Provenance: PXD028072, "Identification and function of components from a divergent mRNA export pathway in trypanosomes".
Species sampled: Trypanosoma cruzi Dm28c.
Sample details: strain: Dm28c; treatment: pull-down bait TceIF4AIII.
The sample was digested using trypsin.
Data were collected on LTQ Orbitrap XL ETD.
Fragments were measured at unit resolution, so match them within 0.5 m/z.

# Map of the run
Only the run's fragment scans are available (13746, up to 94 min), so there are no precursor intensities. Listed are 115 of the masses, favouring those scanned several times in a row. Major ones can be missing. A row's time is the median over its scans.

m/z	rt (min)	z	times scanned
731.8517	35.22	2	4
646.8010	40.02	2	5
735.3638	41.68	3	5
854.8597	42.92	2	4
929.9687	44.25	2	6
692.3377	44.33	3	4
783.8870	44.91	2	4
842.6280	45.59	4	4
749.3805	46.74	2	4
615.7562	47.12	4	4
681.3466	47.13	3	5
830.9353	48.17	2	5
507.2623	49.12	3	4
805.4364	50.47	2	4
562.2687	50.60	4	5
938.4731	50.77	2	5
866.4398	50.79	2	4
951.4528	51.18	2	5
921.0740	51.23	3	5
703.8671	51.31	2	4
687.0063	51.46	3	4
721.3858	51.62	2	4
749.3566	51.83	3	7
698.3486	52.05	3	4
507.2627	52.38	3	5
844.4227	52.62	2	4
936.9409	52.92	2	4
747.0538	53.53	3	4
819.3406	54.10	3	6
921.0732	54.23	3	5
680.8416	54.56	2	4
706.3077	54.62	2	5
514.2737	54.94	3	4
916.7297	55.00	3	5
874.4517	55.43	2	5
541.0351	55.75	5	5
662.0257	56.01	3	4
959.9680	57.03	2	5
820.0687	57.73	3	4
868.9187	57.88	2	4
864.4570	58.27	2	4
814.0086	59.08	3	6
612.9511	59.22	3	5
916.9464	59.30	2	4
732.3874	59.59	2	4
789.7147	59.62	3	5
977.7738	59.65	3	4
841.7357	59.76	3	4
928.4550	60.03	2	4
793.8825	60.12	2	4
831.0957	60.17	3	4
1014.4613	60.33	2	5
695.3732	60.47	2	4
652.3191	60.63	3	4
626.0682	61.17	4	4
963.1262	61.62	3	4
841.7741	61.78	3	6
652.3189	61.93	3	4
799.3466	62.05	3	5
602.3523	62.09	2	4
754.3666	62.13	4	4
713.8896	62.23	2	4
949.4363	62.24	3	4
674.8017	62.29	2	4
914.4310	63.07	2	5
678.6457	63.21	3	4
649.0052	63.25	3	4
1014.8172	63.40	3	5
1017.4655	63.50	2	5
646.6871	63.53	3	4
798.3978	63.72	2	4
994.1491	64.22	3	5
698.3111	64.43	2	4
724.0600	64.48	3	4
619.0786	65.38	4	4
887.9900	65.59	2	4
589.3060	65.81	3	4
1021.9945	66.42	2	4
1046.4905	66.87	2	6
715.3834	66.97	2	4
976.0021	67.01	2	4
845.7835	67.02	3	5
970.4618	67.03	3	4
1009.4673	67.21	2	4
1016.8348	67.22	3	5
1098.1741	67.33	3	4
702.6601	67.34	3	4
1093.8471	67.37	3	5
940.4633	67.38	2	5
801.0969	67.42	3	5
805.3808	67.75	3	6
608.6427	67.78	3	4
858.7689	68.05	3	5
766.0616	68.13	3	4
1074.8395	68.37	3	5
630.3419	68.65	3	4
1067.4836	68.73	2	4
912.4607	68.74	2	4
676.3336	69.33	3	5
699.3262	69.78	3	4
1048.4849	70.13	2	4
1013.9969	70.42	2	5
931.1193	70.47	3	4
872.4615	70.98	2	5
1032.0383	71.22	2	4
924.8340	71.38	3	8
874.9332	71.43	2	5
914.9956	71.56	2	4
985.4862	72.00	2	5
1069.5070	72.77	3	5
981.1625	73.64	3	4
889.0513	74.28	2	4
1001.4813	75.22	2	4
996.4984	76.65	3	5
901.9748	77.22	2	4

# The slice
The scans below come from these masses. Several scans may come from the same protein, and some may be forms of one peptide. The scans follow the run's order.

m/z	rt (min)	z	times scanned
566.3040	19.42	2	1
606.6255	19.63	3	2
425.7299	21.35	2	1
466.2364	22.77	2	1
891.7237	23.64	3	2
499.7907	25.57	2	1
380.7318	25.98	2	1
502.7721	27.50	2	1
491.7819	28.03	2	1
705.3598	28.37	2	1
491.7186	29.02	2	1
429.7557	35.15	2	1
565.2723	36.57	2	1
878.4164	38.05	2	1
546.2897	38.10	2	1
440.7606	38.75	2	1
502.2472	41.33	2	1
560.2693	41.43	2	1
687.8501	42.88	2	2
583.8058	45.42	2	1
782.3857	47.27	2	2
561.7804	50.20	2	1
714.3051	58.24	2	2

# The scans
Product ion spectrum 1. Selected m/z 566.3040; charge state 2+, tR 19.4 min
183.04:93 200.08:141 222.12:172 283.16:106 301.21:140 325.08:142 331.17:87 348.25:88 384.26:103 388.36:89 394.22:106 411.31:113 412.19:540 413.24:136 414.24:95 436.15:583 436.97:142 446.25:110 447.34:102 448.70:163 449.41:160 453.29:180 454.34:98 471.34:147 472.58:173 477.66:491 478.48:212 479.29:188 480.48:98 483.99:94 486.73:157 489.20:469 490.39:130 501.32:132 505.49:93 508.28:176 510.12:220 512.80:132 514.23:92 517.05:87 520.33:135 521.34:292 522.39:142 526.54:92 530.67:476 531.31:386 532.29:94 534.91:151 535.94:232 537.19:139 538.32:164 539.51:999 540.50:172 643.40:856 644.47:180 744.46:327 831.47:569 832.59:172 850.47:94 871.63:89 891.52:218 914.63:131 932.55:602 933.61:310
Assignment: AQTSTPVVNSK
How sure: high, 99%
Protein: Putative retrotransposon hot spot (RHS) protein (C4B63_87g143, A0A2V2UZI2)
Fragment annotation:
- b2-NH3, 183.04
- b2, 200.08
- b3-H2O, 283.16
- b3, 301.21
- y3-NH3, 331.17
- y3, 348.25
- b5, 489.20
- b5 13C, 490.39
- y10(2+), 530.67
- y6, 643.40
- y6 13C, 644.47
- y7, 744.46
- y8, 831.47
- y8 13C, 832.59
- y9, 932.55
- y9 13C, 933.61

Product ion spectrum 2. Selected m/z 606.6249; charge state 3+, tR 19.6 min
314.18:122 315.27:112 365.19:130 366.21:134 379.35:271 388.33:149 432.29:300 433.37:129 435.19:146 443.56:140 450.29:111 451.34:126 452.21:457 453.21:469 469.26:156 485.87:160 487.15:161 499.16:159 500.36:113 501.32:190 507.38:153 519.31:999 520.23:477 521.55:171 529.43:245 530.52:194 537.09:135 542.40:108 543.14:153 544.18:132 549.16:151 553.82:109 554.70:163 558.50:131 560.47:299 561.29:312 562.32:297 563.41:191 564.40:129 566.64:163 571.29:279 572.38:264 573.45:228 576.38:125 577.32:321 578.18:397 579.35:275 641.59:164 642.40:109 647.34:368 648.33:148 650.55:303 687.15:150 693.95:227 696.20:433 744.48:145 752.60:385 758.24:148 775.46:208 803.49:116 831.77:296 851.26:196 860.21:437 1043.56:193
Assignment: VGGTIEKDDGAQQSGAER
How sure: high, 99%
Protein: Retrotransposon hot spot (RHS) protein (TCDM_12365, V5B362)
Fragment annotation:
- y4, 432.29
- y9(2+), 452.21
- y5, 519.31
- b12-H2O(2+), 577.32
- y6, 647.34
- y6 13C, 648.33
- b13(2+), 650.55
- b14(2+), 693.95
- y13(2+), 696.20
- y14(2+), 752.60
- b16(2+) or y7-NH3, 758.24
- y7, 775.46
- y16(2+), 831.77
- y17(2+), 860.21
- b11, 1043.56

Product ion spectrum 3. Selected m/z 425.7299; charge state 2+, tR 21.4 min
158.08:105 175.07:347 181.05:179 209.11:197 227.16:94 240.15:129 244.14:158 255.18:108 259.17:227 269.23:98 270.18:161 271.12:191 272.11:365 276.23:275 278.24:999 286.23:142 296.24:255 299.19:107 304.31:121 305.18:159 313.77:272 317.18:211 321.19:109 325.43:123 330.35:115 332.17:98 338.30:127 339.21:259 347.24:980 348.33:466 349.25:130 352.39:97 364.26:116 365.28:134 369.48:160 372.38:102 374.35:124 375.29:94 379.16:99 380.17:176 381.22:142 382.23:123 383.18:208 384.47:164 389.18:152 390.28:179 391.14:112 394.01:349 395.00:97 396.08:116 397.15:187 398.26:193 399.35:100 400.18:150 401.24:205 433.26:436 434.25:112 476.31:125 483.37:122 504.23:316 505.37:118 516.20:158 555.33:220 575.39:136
Assignment: [Gln->pyro-Glu]-QLAHAATR
How sure: high, 98%
Protein: Pumilio protein (TCDM_01096, V5BZN6)
Fragment annotation:
- y1-NH3, 158.08
- y1, 175.07
- y2-NH3, 259.17
- y2, 276.23
- y5(2+) or b3-H2O, 278.24
- b3, 296.24
- y3, 347.24
- b4, 433.26
- b4 13C, 434.25
- b5, 504.23
- b5 13C, 505.37
- y5, 555.33
- b6, 575.39

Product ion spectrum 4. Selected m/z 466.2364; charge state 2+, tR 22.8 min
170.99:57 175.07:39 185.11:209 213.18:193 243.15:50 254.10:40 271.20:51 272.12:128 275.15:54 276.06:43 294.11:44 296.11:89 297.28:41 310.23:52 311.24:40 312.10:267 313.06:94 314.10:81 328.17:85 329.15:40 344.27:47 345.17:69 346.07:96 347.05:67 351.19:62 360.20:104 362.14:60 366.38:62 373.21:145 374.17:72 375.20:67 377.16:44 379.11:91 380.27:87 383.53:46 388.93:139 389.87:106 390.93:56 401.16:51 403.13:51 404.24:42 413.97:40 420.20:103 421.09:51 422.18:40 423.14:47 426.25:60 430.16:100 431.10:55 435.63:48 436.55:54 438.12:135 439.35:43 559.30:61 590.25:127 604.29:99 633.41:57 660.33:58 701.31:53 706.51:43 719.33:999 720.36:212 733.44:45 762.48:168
Assignment: LVDC[Carbamidomethyl]ATPR
How sure: high, 98%
Protein: Reticulon-like protein (C3747_249g13, A0A2V2VKK4)
Fragment annotation:
- y1, 175.07
- a2, 185.11
- b2, 213.18
- y2, 272.12
- b3-H2O, 310.23
- b3, 328.17
- y6(2+), 360.20
- y3, 373.21
- y4-H2O, 426.25
- b5, 559.30
- y5, 604.29
- b6, 660.33
- y6-H2O, 701.31
- y6, 719.33
- y6 13C, 720.36

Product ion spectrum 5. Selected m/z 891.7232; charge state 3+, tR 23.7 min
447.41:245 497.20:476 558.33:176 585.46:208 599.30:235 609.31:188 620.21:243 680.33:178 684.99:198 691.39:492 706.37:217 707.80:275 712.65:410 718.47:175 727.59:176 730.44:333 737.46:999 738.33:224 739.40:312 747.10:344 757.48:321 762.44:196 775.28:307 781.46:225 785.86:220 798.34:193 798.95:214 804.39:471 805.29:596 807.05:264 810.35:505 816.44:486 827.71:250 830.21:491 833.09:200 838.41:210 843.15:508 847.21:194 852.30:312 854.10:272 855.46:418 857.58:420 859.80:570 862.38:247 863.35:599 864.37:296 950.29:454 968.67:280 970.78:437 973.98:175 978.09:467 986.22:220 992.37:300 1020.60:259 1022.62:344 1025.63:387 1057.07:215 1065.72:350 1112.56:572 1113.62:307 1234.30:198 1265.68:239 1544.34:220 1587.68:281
Assignment: not identified

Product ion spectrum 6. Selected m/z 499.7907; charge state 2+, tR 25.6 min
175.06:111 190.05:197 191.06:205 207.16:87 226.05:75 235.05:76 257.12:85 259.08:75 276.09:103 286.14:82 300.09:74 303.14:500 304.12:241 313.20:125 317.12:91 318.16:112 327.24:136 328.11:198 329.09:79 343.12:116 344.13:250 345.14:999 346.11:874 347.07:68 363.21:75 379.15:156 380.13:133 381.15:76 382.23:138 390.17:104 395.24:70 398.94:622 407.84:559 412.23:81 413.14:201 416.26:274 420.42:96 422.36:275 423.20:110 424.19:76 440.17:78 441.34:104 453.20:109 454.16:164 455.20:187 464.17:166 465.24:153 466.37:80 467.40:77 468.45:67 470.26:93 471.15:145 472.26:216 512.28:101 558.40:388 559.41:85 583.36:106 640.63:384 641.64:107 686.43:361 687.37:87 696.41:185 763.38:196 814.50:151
Assignment: ALQQAALQR
How sure: high, 99%
Protein: Putative retrotransposon hot spot (RHS) protein (C4B63_7g444, A0A2V2VV79)
Fragment annotation:
- y1, 175.06
- y2-NH3, 286.14
- y2, 303.14
- b3, 313.20
- y7(2+), 407.84
- y3, 416.26
- b4, 441.34
- y4-NH3, 470.26
- b5, 512.28
- y5, 558.40
- y5 13C, 559.41
- b6, 583.36
- y6, 686.43
- y6 13C, 687.37
- b7, 696.41
- y7, 814.50

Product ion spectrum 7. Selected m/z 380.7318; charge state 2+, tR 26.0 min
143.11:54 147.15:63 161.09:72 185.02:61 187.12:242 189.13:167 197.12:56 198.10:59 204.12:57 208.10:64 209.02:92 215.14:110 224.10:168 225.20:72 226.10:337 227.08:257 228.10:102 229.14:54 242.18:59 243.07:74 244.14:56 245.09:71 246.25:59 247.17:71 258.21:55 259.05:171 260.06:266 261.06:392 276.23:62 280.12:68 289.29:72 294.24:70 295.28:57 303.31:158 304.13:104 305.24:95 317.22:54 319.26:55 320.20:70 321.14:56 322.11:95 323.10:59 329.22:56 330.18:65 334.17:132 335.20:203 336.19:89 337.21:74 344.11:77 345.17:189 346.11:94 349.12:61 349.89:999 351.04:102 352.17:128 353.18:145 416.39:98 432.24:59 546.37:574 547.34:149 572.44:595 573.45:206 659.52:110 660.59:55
Assignment: TSGVLGVK
How sure: high, 99%
Protein: Ribosomal protein L15 (C4B63_233g19, A0A2V2UK10)
Fragment annotation:
- y1, 147.15
- a2, 161.09
- b2, 189.13
- y4(2+), 209.02
- y3, 303.31
- a4, 317.22
- b4, 345.17
- y4, 416.39
- y6, 572.44
- y6 13C, 573.45
- y7, 659.52
- y7 13C, 660.59

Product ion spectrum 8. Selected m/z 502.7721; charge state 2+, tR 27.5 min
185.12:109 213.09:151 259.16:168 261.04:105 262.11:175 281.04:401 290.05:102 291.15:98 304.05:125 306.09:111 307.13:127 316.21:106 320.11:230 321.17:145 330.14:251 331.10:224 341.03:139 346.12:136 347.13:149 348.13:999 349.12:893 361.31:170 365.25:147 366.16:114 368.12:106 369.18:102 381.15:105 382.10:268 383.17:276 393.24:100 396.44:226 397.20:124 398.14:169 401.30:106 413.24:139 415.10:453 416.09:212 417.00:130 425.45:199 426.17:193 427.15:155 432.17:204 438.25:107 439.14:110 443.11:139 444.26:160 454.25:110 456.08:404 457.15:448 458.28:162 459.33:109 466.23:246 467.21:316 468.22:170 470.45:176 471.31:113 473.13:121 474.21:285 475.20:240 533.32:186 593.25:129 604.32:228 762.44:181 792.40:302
Assignment: EISAATAVSR
How sure: high, 99%
Protein: Lysophospholipase (TCDM_07218, V5AV05)
Fragment annotation:
- y2, 262.11
- b3, 330.14
- y3, 361.31
- b4-H2O, 383.17
- b4, 401.30
- y4, 432.17
- y9(2+), 438.25
- b5-H2O, 454.25
- y5, 533.32
- y6, 604.32
- y8, 762.44

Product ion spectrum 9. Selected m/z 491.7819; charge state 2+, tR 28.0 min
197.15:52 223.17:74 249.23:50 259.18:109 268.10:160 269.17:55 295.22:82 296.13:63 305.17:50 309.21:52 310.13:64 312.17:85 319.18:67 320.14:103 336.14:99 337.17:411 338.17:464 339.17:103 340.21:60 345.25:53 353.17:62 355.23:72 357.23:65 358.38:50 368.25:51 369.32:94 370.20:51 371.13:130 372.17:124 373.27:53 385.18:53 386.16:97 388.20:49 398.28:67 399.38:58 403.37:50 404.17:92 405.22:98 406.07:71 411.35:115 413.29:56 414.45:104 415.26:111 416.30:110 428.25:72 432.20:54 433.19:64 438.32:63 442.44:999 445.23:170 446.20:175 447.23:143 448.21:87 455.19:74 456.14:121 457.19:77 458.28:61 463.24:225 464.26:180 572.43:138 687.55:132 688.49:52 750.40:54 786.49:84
Assignment: VPVDPVTQK
How sure: fairly high, 95%
Protein: sphinganine-1-phosphate aldolase (TCDM_06359, V5AWV1)
Fragment annotation:
- b2, 197.15
- a3, 268.10
- b4, 411.35
- y8(2+), 442.44
- y5, 572.43
- y6, 687.55
- y6 13C, 688.49
- y7, 786.49

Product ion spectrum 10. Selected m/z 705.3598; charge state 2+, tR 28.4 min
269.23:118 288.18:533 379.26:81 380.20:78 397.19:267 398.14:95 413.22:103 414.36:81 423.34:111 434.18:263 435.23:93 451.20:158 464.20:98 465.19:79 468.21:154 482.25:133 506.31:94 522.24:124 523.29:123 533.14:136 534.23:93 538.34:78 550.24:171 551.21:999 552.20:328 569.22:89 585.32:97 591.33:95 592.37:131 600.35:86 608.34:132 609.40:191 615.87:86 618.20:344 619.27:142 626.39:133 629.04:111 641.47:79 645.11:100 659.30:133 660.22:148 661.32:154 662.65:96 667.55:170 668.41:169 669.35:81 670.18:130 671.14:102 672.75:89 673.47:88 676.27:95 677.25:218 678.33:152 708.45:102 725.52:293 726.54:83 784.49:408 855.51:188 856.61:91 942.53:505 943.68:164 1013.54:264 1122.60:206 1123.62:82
Assignment: PGNQASAVPQGDIR
How sure: high, 99%
Protein: Putative retrotransposon hot spot (RHS) protein (C4B63_7g444, A0A2V2VV79)
Fragment annotation:
- b3, 269.23
- y2, 288.18
- b4-H2O, 379.26
- b4, 397.19
- b4 13C, 398.14
- b5-NH3, 451.20
- b5, 468.21
- b6-NH3, 538.34
- b7-H2O, 608.34
- b7, 626.39
- b8, 725.52
- b8 13C, 726.54
- y7, 784.49
- y8, 855.51
- y8 13C, 856.61
- y9, 942.53
- y9 13C, 943.68
- y10, 1013.54
- b12, 1122.60

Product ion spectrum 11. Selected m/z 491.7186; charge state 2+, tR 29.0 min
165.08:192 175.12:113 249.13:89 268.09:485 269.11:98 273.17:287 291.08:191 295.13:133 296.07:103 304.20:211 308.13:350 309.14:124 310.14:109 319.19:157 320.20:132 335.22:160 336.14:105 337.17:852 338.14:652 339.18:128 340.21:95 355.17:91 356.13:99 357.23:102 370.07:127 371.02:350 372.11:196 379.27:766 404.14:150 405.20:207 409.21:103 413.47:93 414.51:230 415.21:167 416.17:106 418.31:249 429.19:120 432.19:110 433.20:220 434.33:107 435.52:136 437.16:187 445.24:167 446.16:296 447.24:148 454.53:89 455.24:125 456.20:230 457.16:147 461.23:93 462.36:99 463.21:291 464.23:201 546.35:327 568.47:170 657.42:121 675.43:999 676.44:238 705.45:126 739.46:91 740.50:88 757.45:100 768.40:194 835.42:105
Assignment: FC[Carbamidomethyl]ELEER
How sure: high, 99%
Protein: 3-hydroxyisobutyryl-CoA hydrolase (C4B63_20g213, A0A2V2VHV7)
Fragment annotation:
- y1, 175.12
- y2, 304.20
- b2, 308.13
- a3, 409.21
- y3-H2O, 415.21
- y6(2+), 418.31
- y3, 433.20
- b3, 437.16
- y4, 546.35
- y5, 675.43
- y5 13C, 676.44
- y6, 835.42

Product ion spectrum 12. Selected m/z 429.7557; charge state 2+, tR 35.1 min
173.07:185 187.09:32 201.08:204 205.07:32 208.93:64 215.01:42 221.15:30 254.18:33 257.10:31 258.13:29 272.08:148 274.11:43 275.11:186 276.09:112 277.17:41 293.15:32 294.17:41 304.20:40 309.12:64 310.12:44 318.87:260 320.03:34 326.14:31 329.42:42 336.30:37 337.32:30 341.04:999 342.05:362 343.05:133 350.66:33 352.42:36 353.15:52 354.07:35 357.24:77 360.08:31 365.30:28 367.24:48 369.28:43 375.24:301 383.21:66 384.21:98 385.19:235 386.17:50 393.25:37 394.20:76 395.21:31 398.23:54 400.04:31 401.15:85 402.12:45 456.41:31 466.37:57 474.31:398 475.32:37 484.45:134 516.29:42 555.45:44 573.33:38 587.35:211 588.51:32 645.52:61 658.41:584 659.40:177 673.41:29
Assignment: SLALVAER
How sure: high, 99%
Protein: Malate dehydrogenase (TCDM_07857, V5BI57)
Fragment annotation:
- a2, 173.07
- b2, 201.08
- b3-H2O, 254.18
- b3, 272.08
- y2, 304.20
- b4-H2O, 367.24
- y3, 375.24
- b4, 385.19
- b4 13C, 386.17
- b5-H2O, 466.37
- y4, 474.31
- y4 13C, 475.32
- b5, 484.45
- b6, 555.45
- y5, 587.35
- y5 13C, 588.51
- y6, 658.41
- y6 13C, 659.40

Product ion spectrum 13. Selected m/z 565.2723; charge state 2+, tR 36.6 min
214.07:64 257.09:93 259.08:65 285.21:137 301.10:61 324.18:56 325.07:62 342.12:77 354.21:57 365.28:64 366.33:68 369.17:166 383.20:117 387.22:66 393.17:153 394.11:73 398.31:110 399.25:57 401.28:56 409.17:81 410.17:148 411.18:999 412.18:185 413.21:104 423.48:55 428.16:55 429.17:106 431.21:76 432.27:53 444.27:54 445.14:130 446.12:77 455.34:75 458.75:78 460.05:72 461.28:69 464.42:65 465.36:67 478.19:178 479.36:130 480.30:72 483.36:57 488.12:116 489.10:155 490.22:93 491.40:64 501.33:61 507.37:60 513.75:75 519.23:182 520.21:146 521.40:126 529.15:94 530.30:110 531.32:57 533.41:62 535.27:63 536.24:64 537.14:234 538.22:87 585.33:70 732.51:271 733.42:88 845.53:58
Assignment: [Formyl]-NAAIFSEHGR
How sure: fairly high, 85%
Not ruled out: another sequence or form, very low, 15%
Protein: Malate dehydrogenase (TCDM_07857, V5BI57)
Fragment annotation:
- a3, 257.09
- b3, 285.21
- y3, 369.17
- b4, 398.31
- y5, 585.33
- y6, 732.51
- y6 13C, 733.42
- y7, 845.53

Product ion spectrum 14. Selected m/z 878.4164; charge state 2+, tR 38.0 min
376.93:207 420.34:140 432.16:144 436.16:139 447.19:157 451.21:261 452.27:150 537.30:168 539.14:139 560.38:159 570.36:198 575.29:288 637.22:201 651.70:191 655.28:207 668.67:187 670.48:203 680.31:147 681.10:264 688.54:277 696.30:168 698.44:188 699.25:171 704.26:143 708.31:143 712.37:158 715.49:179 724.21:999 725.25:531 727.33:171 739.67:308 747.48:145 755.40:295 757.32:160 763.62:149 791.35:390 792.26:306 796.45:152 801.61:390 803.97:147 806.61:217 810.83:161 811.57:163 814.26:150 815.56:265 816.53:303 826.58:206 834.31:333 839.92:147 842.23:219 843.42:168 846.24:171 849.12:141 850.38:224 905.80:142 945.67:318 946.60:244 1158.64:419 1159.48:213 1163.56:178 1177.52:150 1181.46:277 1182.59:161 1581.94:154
Assignment: [Gln->pyro-Glu]-QQQTEGGVEQLQQGSR
How sure: high, 99%
Protein: Uncharacterized protein (TCDM_00470, V5BWW0)
Fragment annotation:
- y4, 447.19
- b4-H2O, 451.21
- a5, 570.36
- y5, 575.29
- b6-H2O, 637.22
- b6, 655.28
- y6-H2O, 670.48
- y6, 688.54
- b7, 712.37
- b8, 811.57
- y7, 816.53
- y8, 945.67
- y8 13C, 946.60
- y11, 1158.64
- y11 13C, 1159.48
- b11-H2O, 1163.56
- b11, 1181.46
- b11 13C, 1182.59
- b15, 1581.94

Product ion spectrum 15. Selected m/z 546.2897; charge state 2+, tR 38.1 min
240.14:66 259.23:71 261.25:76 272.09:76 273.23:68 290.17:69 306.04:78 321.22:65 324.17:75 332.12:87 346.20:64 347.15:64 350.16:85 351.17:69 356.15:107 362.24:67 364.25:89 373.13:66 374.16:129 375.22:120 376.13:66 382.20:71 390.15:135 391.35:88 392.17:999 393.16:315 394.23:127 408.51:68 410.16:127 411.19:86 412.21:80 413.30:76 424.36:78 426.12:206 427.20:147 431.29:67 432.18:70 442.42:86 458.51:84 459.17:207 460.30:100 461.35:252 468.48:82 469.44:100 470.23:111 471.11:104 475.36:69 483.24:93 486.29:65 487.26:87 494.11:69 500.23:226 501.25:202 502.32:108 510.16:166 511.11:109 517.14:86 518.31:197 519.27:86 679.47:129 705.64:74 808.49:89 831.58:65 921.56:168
Assignment: AVIEEFAANK
How sure: fairly high, 90%
Protein: Uncharacterized protein (TCDM_03266, V5BJK7)
Fragment annotation:
- y2, 261.25
- y3, 332.12
- y8(2+), 461.35
- y6, 679.47
- y7, 808.49
- b8, 831.58
- y8, 921.56

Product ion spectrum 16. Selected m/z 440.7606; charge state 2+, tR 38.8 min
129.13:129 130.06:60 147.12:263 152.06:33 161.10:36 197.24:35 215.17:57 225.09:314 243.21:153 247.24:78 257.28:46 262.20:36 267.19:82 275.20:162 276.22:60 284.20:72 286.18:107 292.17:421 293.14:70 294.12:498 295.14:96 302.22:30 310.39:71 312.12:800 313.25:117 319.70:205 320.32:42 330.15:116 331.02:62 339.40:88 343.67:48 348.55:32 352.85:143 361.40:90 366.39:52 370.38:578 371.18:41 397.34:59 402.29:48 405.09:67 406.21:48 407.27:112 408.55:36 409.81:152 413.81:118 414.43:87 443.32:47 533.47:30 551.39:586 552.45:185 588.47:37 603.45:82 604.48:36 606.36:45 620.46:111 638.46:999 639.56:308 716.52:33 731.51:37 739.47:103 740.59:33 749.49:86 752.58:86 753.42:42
Assignment: KYDLTLK
How sure: low, 50%
Not ruled out: another sequence or form, low, 50%
Protein: Uncharacterized protein (TCDM_09128, V5B6A4), if the peptide is right
Fragment annotation:
- y1-H2O, 129.13
- y1, 147.12
- y2-NH3, 243.21
- b2-NH3, 275.20
- b2, 292.17
- y3, 361.40
- b3, 407.27
- b5-H2O, 603.45
- b6-H2O, 716.52
- y6, 752.58
- y6 13C, 753.42

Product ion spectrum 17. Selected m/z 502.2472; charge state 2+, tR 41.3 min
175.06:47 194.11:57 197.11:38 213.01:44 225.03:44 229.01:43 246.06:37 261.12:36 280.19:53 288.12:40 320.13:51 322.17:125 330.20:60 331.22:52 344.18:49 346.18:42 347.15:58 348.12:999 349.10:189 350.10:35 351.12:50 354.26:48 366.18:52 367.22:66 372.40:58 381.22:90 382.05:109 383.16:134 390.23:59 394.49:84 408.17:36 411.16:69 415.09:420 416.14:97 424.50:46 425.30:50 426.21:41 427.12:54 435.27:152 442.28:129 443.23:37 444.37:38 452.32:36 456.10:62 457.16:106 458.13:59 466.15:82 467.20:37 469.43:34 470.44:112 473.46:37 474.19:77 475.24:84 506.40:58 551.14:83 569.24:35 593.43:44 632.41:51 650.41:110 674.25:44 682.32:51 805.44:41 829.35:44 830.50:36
Assignment: [Gln->pyro-Glu]-QLEGSAIM[Oxidation]R
How sure: high, 99%
Protein: Small ribosomal subunit protein uS4 (ECC02_000878, A0A7J6YHA1)
Fragment annotation:
- y1, 175.06
- a2, 197.11
- b2, 225.03
- y2, 322.17
- b3, 354.26
- y7-H2O(2+), 381.22
- a4, 383.16
- b4, 411.16
- y3, 435.27
- y4, 506.40
- b6-H2O, 551.14
- b6, 569.24
- y5, 593.43
- y6-H2O, 632.41
- y6, 650.41
- b7, 682.32
- b8, 829.35

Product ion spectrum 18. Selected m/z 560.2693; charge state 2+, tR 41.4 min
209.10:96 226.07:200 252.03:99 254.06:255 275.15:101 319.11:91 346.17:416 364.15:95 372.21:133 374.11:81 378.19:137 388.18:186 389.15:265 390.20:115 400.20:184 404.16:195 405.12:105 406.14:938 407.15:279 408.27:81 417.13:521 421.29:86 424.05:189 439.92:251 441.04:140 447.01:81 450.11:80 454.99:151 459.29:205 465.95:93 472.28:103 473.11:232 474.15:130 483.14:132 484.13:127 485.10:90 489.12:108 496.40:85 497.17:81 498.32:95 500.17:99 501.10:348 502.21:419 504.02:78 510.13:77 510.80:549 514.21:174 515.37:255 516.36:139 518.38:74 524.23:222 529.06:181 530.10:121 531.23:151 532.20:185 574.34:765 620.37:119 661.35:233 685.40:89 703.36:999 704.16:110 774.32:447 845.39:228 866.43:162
Assignment: unknown

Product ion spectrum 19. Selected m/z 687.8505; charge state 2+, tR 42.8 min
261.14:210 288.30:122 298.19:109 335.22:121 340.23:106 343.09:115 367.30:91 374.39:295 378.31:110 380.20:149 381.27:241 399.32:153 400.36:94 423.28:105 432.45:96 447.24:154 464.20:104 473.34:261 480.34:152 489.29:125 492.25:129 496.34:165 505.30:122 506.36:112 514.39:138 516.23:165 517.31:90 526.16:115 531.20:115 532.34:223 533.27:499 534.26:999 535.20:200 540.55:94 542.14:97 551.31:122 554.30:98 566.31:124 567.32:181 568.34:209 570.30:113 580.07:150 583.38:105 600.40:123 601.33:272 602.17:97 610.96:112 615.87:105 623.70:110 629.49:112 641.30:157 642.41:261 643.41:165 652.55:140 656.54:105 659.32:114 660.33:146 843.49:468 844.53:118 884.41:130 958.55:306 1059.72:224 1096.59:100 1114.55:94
Assignment: ESVTDC[Carbamidomethyl]PIVIGGK
How sure: high, 98%
Protein: Multifunctional fusion protein (TCDM_09940, V5ANS4)
Fragment annotation:
- y3, 261.14
- a3, 288.30
- b3-H2O, 298.19
- y4, 374.39
- b4-H2O, 399.32
- y5, 473.34
- b5-H2O, 514.39
- b5, 532.34
- y11(2+), 580.07
- y8, 843.49
- y8 13C, 844.53
- b8-H2O, 884.41
- y9, 958.55
- y10, 1059.72
- b10-H2O, 1096.59
- b10, 1114.55

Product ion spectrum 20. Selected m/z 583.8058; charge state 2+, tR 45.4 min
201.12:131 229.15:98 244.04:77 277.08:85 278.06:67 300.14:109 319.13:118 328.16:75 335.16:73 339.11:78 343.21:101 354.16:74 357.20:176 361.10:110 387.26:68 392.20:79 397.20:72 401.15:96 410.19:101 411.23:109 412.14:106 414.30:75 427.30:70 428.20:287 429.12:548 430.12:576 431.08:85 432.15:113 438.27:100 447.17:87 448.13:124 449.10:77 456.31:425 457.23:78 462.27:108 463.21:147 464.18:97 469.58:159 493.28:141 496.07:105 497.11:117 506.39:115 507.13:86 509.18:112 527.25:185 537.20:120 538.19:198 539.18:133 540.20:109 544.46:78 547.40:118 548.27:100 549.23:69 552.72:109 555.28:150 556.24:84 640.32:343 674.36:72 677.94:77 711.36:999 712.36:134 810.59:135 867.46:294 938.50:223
Assignment: DLAGVAFTGSTK
How sure: high, 99%
Protein: Multifunctional fusion protein (TCDM_09940, V5ANS4)
Fragment annotation:
- a2, 201.12
- b2, 229.15
- b3, 300.14
- y3, 335.16
- b4-H2O, 339.11
- b4, 357.20
- y4, 392.20
- a5, 428.20
- b5-H2O, 438.27
- b5, 456.31
- b5 13C, 457.23
- y5, 493.28
- b6-H2O, 509.18
- b6, 527.25
- y6, 640.32
- b7, 674.36
- y7, 711.36
- y7 13C, 712.36
- y8, 810.59
- y9, 867.46
- y10, 938.50

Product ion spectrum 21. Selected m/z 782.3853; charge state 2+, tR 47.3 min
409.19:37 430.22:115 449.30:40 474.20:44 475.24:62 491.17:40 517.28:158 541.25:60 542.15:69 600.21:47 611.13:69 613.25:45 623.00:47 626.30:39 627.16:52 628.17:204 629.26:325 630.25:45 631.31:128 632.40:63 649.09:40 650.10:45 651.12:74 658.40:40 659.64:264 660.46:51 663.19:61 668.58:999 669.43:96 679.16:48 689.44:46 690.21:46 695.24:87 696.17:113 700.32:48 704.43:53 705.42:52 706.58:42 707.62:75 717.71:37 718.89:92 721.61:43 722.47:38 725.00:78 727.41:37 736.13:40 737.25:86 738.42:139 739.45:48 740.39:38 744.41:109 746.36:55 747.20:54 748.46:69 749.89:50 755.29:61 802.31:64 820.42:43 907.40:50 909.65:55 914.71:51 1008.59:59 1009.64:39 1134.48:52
Assignment: DLPTETYLNSPASR
How sure: high, 99%
Protein: Putative retrotransposon hot spot (RHS) protein (C4B63_7g444, A0A2V2VV79)
Fragment annotation:
- b4-H2O, 409.19
- y4, 430.22
- y5, 517.28
- a6, 629.26
- y6, 631.31
- y6 13C, 632.40
- y12(2+), 668.58
- y7-NH3, 727.41
- y7, 744.41
- b7-H2O, 802.31
- b7, 820.42
- y8, 907.40
- y9, 1008.59
- y9 13C, 1009.64
- b10, 1134.48

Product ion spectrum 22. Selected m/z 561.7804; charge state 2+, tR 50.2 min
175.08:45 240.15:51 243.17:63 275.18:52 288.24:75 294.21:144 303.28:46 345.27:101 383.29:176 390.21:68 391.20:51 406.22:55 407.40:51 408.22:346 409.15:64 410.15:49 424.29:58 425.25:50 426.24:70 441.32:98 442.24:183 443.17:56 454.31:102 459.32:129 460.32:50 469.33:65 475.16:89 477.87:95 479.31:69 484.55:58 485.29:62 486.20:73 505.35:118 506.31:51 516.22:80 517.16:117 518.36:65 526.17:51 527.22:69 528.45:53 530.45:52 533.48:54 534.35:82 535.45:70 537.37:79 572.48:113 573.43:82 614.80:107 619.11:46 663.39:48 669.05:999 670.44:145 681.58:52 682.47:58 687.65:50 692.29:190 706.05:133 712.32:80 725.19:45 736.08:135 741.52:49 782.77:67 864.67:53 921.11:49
Assignment: no reliable match

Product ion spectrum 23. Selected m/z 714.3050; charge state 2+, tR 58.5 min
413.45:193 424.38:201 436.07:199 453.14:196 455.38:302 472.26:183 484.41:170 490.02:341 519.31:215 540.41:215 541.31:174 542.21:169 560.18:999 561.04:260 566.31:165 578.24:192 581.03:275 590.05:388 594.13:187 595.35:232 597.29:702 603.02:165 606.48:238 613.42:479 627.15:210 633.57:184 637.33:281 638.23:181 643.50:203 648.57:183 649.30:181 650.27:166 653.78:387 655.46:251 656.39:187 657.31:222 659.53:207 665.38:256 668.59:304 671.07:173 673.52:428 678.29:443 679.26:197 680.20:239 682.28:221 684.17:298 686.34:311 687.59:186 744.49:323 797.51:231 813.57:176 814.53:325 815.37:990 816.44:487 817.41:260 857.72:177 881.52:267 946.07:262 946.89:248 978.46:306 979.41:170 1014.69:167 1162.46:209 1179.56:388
Assignment: no peptide assigned

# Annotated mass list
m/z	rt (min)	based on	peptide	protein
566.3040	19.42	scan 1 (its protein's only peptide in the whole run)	AQTSTPVVNSK	Putative retrotransposon hot spot (RHS) protein (A0A2V2UZI2) (rests on one peptide)
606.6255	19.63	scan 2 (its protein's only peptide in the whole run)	VGGTIEKDDGAQQSGAER	Retrotransposon hot spot (RHS) protein (V5B362) (rests on one peptide)
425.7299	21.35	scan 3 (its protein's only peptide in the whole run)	[Gln->pyro-Glu]-QLAHAATR	Pumilio protein (V5BZN6) (rests on one peptide)
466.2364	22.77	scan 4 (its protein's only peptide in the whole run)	LVDC[Carbamidomethyl]ATPR	Reticulon-like protein (A0A2V2VKK4) (rests on one peptide)
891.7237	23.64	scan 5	unknown	-
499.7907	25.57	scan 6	ALQQAALQR	Putative retrotransposon hot spot (RHS) protein (A0A2V2VV79)
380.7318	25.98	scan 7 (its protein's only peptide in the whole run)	TSGVLGVK	Ribosomal protein L15 (A0A2V2UK10) (rests on one peptide)
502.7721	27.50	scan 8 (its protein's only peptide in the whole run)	EISAATAVSR	Lysophospholipase (V5AV05) (rests on one peptide)
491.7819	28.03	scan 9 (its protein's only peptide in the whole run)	VPVDPVTQK	sphinganine-1-phosphate aldolase (V5AWV1) (rests on one peptide)
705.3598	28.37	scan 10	PGNQASAVPQGDIR	Putative retrotransposon hot spot (RHS) protein (A0A2V2VV79)
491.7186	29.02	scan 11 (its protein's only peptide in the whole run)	FC[Carbamidomethyl]ELEER	3-hydroxyisobutyryl-CoA hydrolase (A0A2V2VHV7) (rests on one peptide)
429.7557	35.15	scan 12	SLALVAER	Malate dehydrogenase (V5BI57)
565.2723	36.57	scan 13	[Formyl]-NAAIFSEHGR	Malate dehydrogenase (V5BI57)
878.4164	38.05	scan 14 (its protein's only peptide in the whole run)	[Gln->pyro-Glu]-QQQTEGGVEQLQQGSR	Uncharacterized protein (V5BWW0) (rests on one peptide)
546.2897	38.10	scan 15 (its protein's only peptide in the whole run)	AVIEEFAANK	Uncharacterized protein (V5BJK7) (rests on one peptide)
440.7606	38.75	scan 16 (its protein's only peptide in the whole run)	KYDLTLK (uncertain)	Uncharacterized protein (V5B6A4), if the peptide is right (rests on one peptide)
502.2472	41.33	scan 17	[Gln->pyro-Glu]-QLEGSAIM[Oxidation]R	Small ribosomal subunit protein uS4 (A0A7J6YHA1)
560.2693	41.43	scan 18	unknown	-
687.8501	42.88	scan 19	ESVTDC[Carbamidomethyl]PIVIGGK	Multifunctional fusion protein (V5ANS4)
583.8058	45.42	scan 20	DLAGVAFTGSTK	Multifunctional fusion protein (V5ANS4)
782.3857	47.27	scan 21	DLPTETYLNSPASR	Putative retrotransposon hot spot (RHS) protein (A0A2V2VV79)
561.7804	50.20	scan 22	unknown	-
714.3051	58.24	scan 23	unknown	-

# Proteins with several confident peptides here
- Scans 6, 10 and 21: 3 peptides of Putative retrotransposon hot spot (RHS) protein (C4B63_7g444, A0A2V2VV79). These scans cover residues 2-15, 965-978 and 1044-1052 of its 1229 residues.
- Scans 12 and 13: 2 peptides of Malate dehydrogenase (TCDM_07857, V5BI57). These scans cover residues 108-117 and 167-174 of its 332 residues.
- Scans 19 and 20: 2 peptides of Multifunctional fusion protein (TCDM_09940, V5ANS4). These scans cover residues 45-57 and 266-277 of its 561 residues.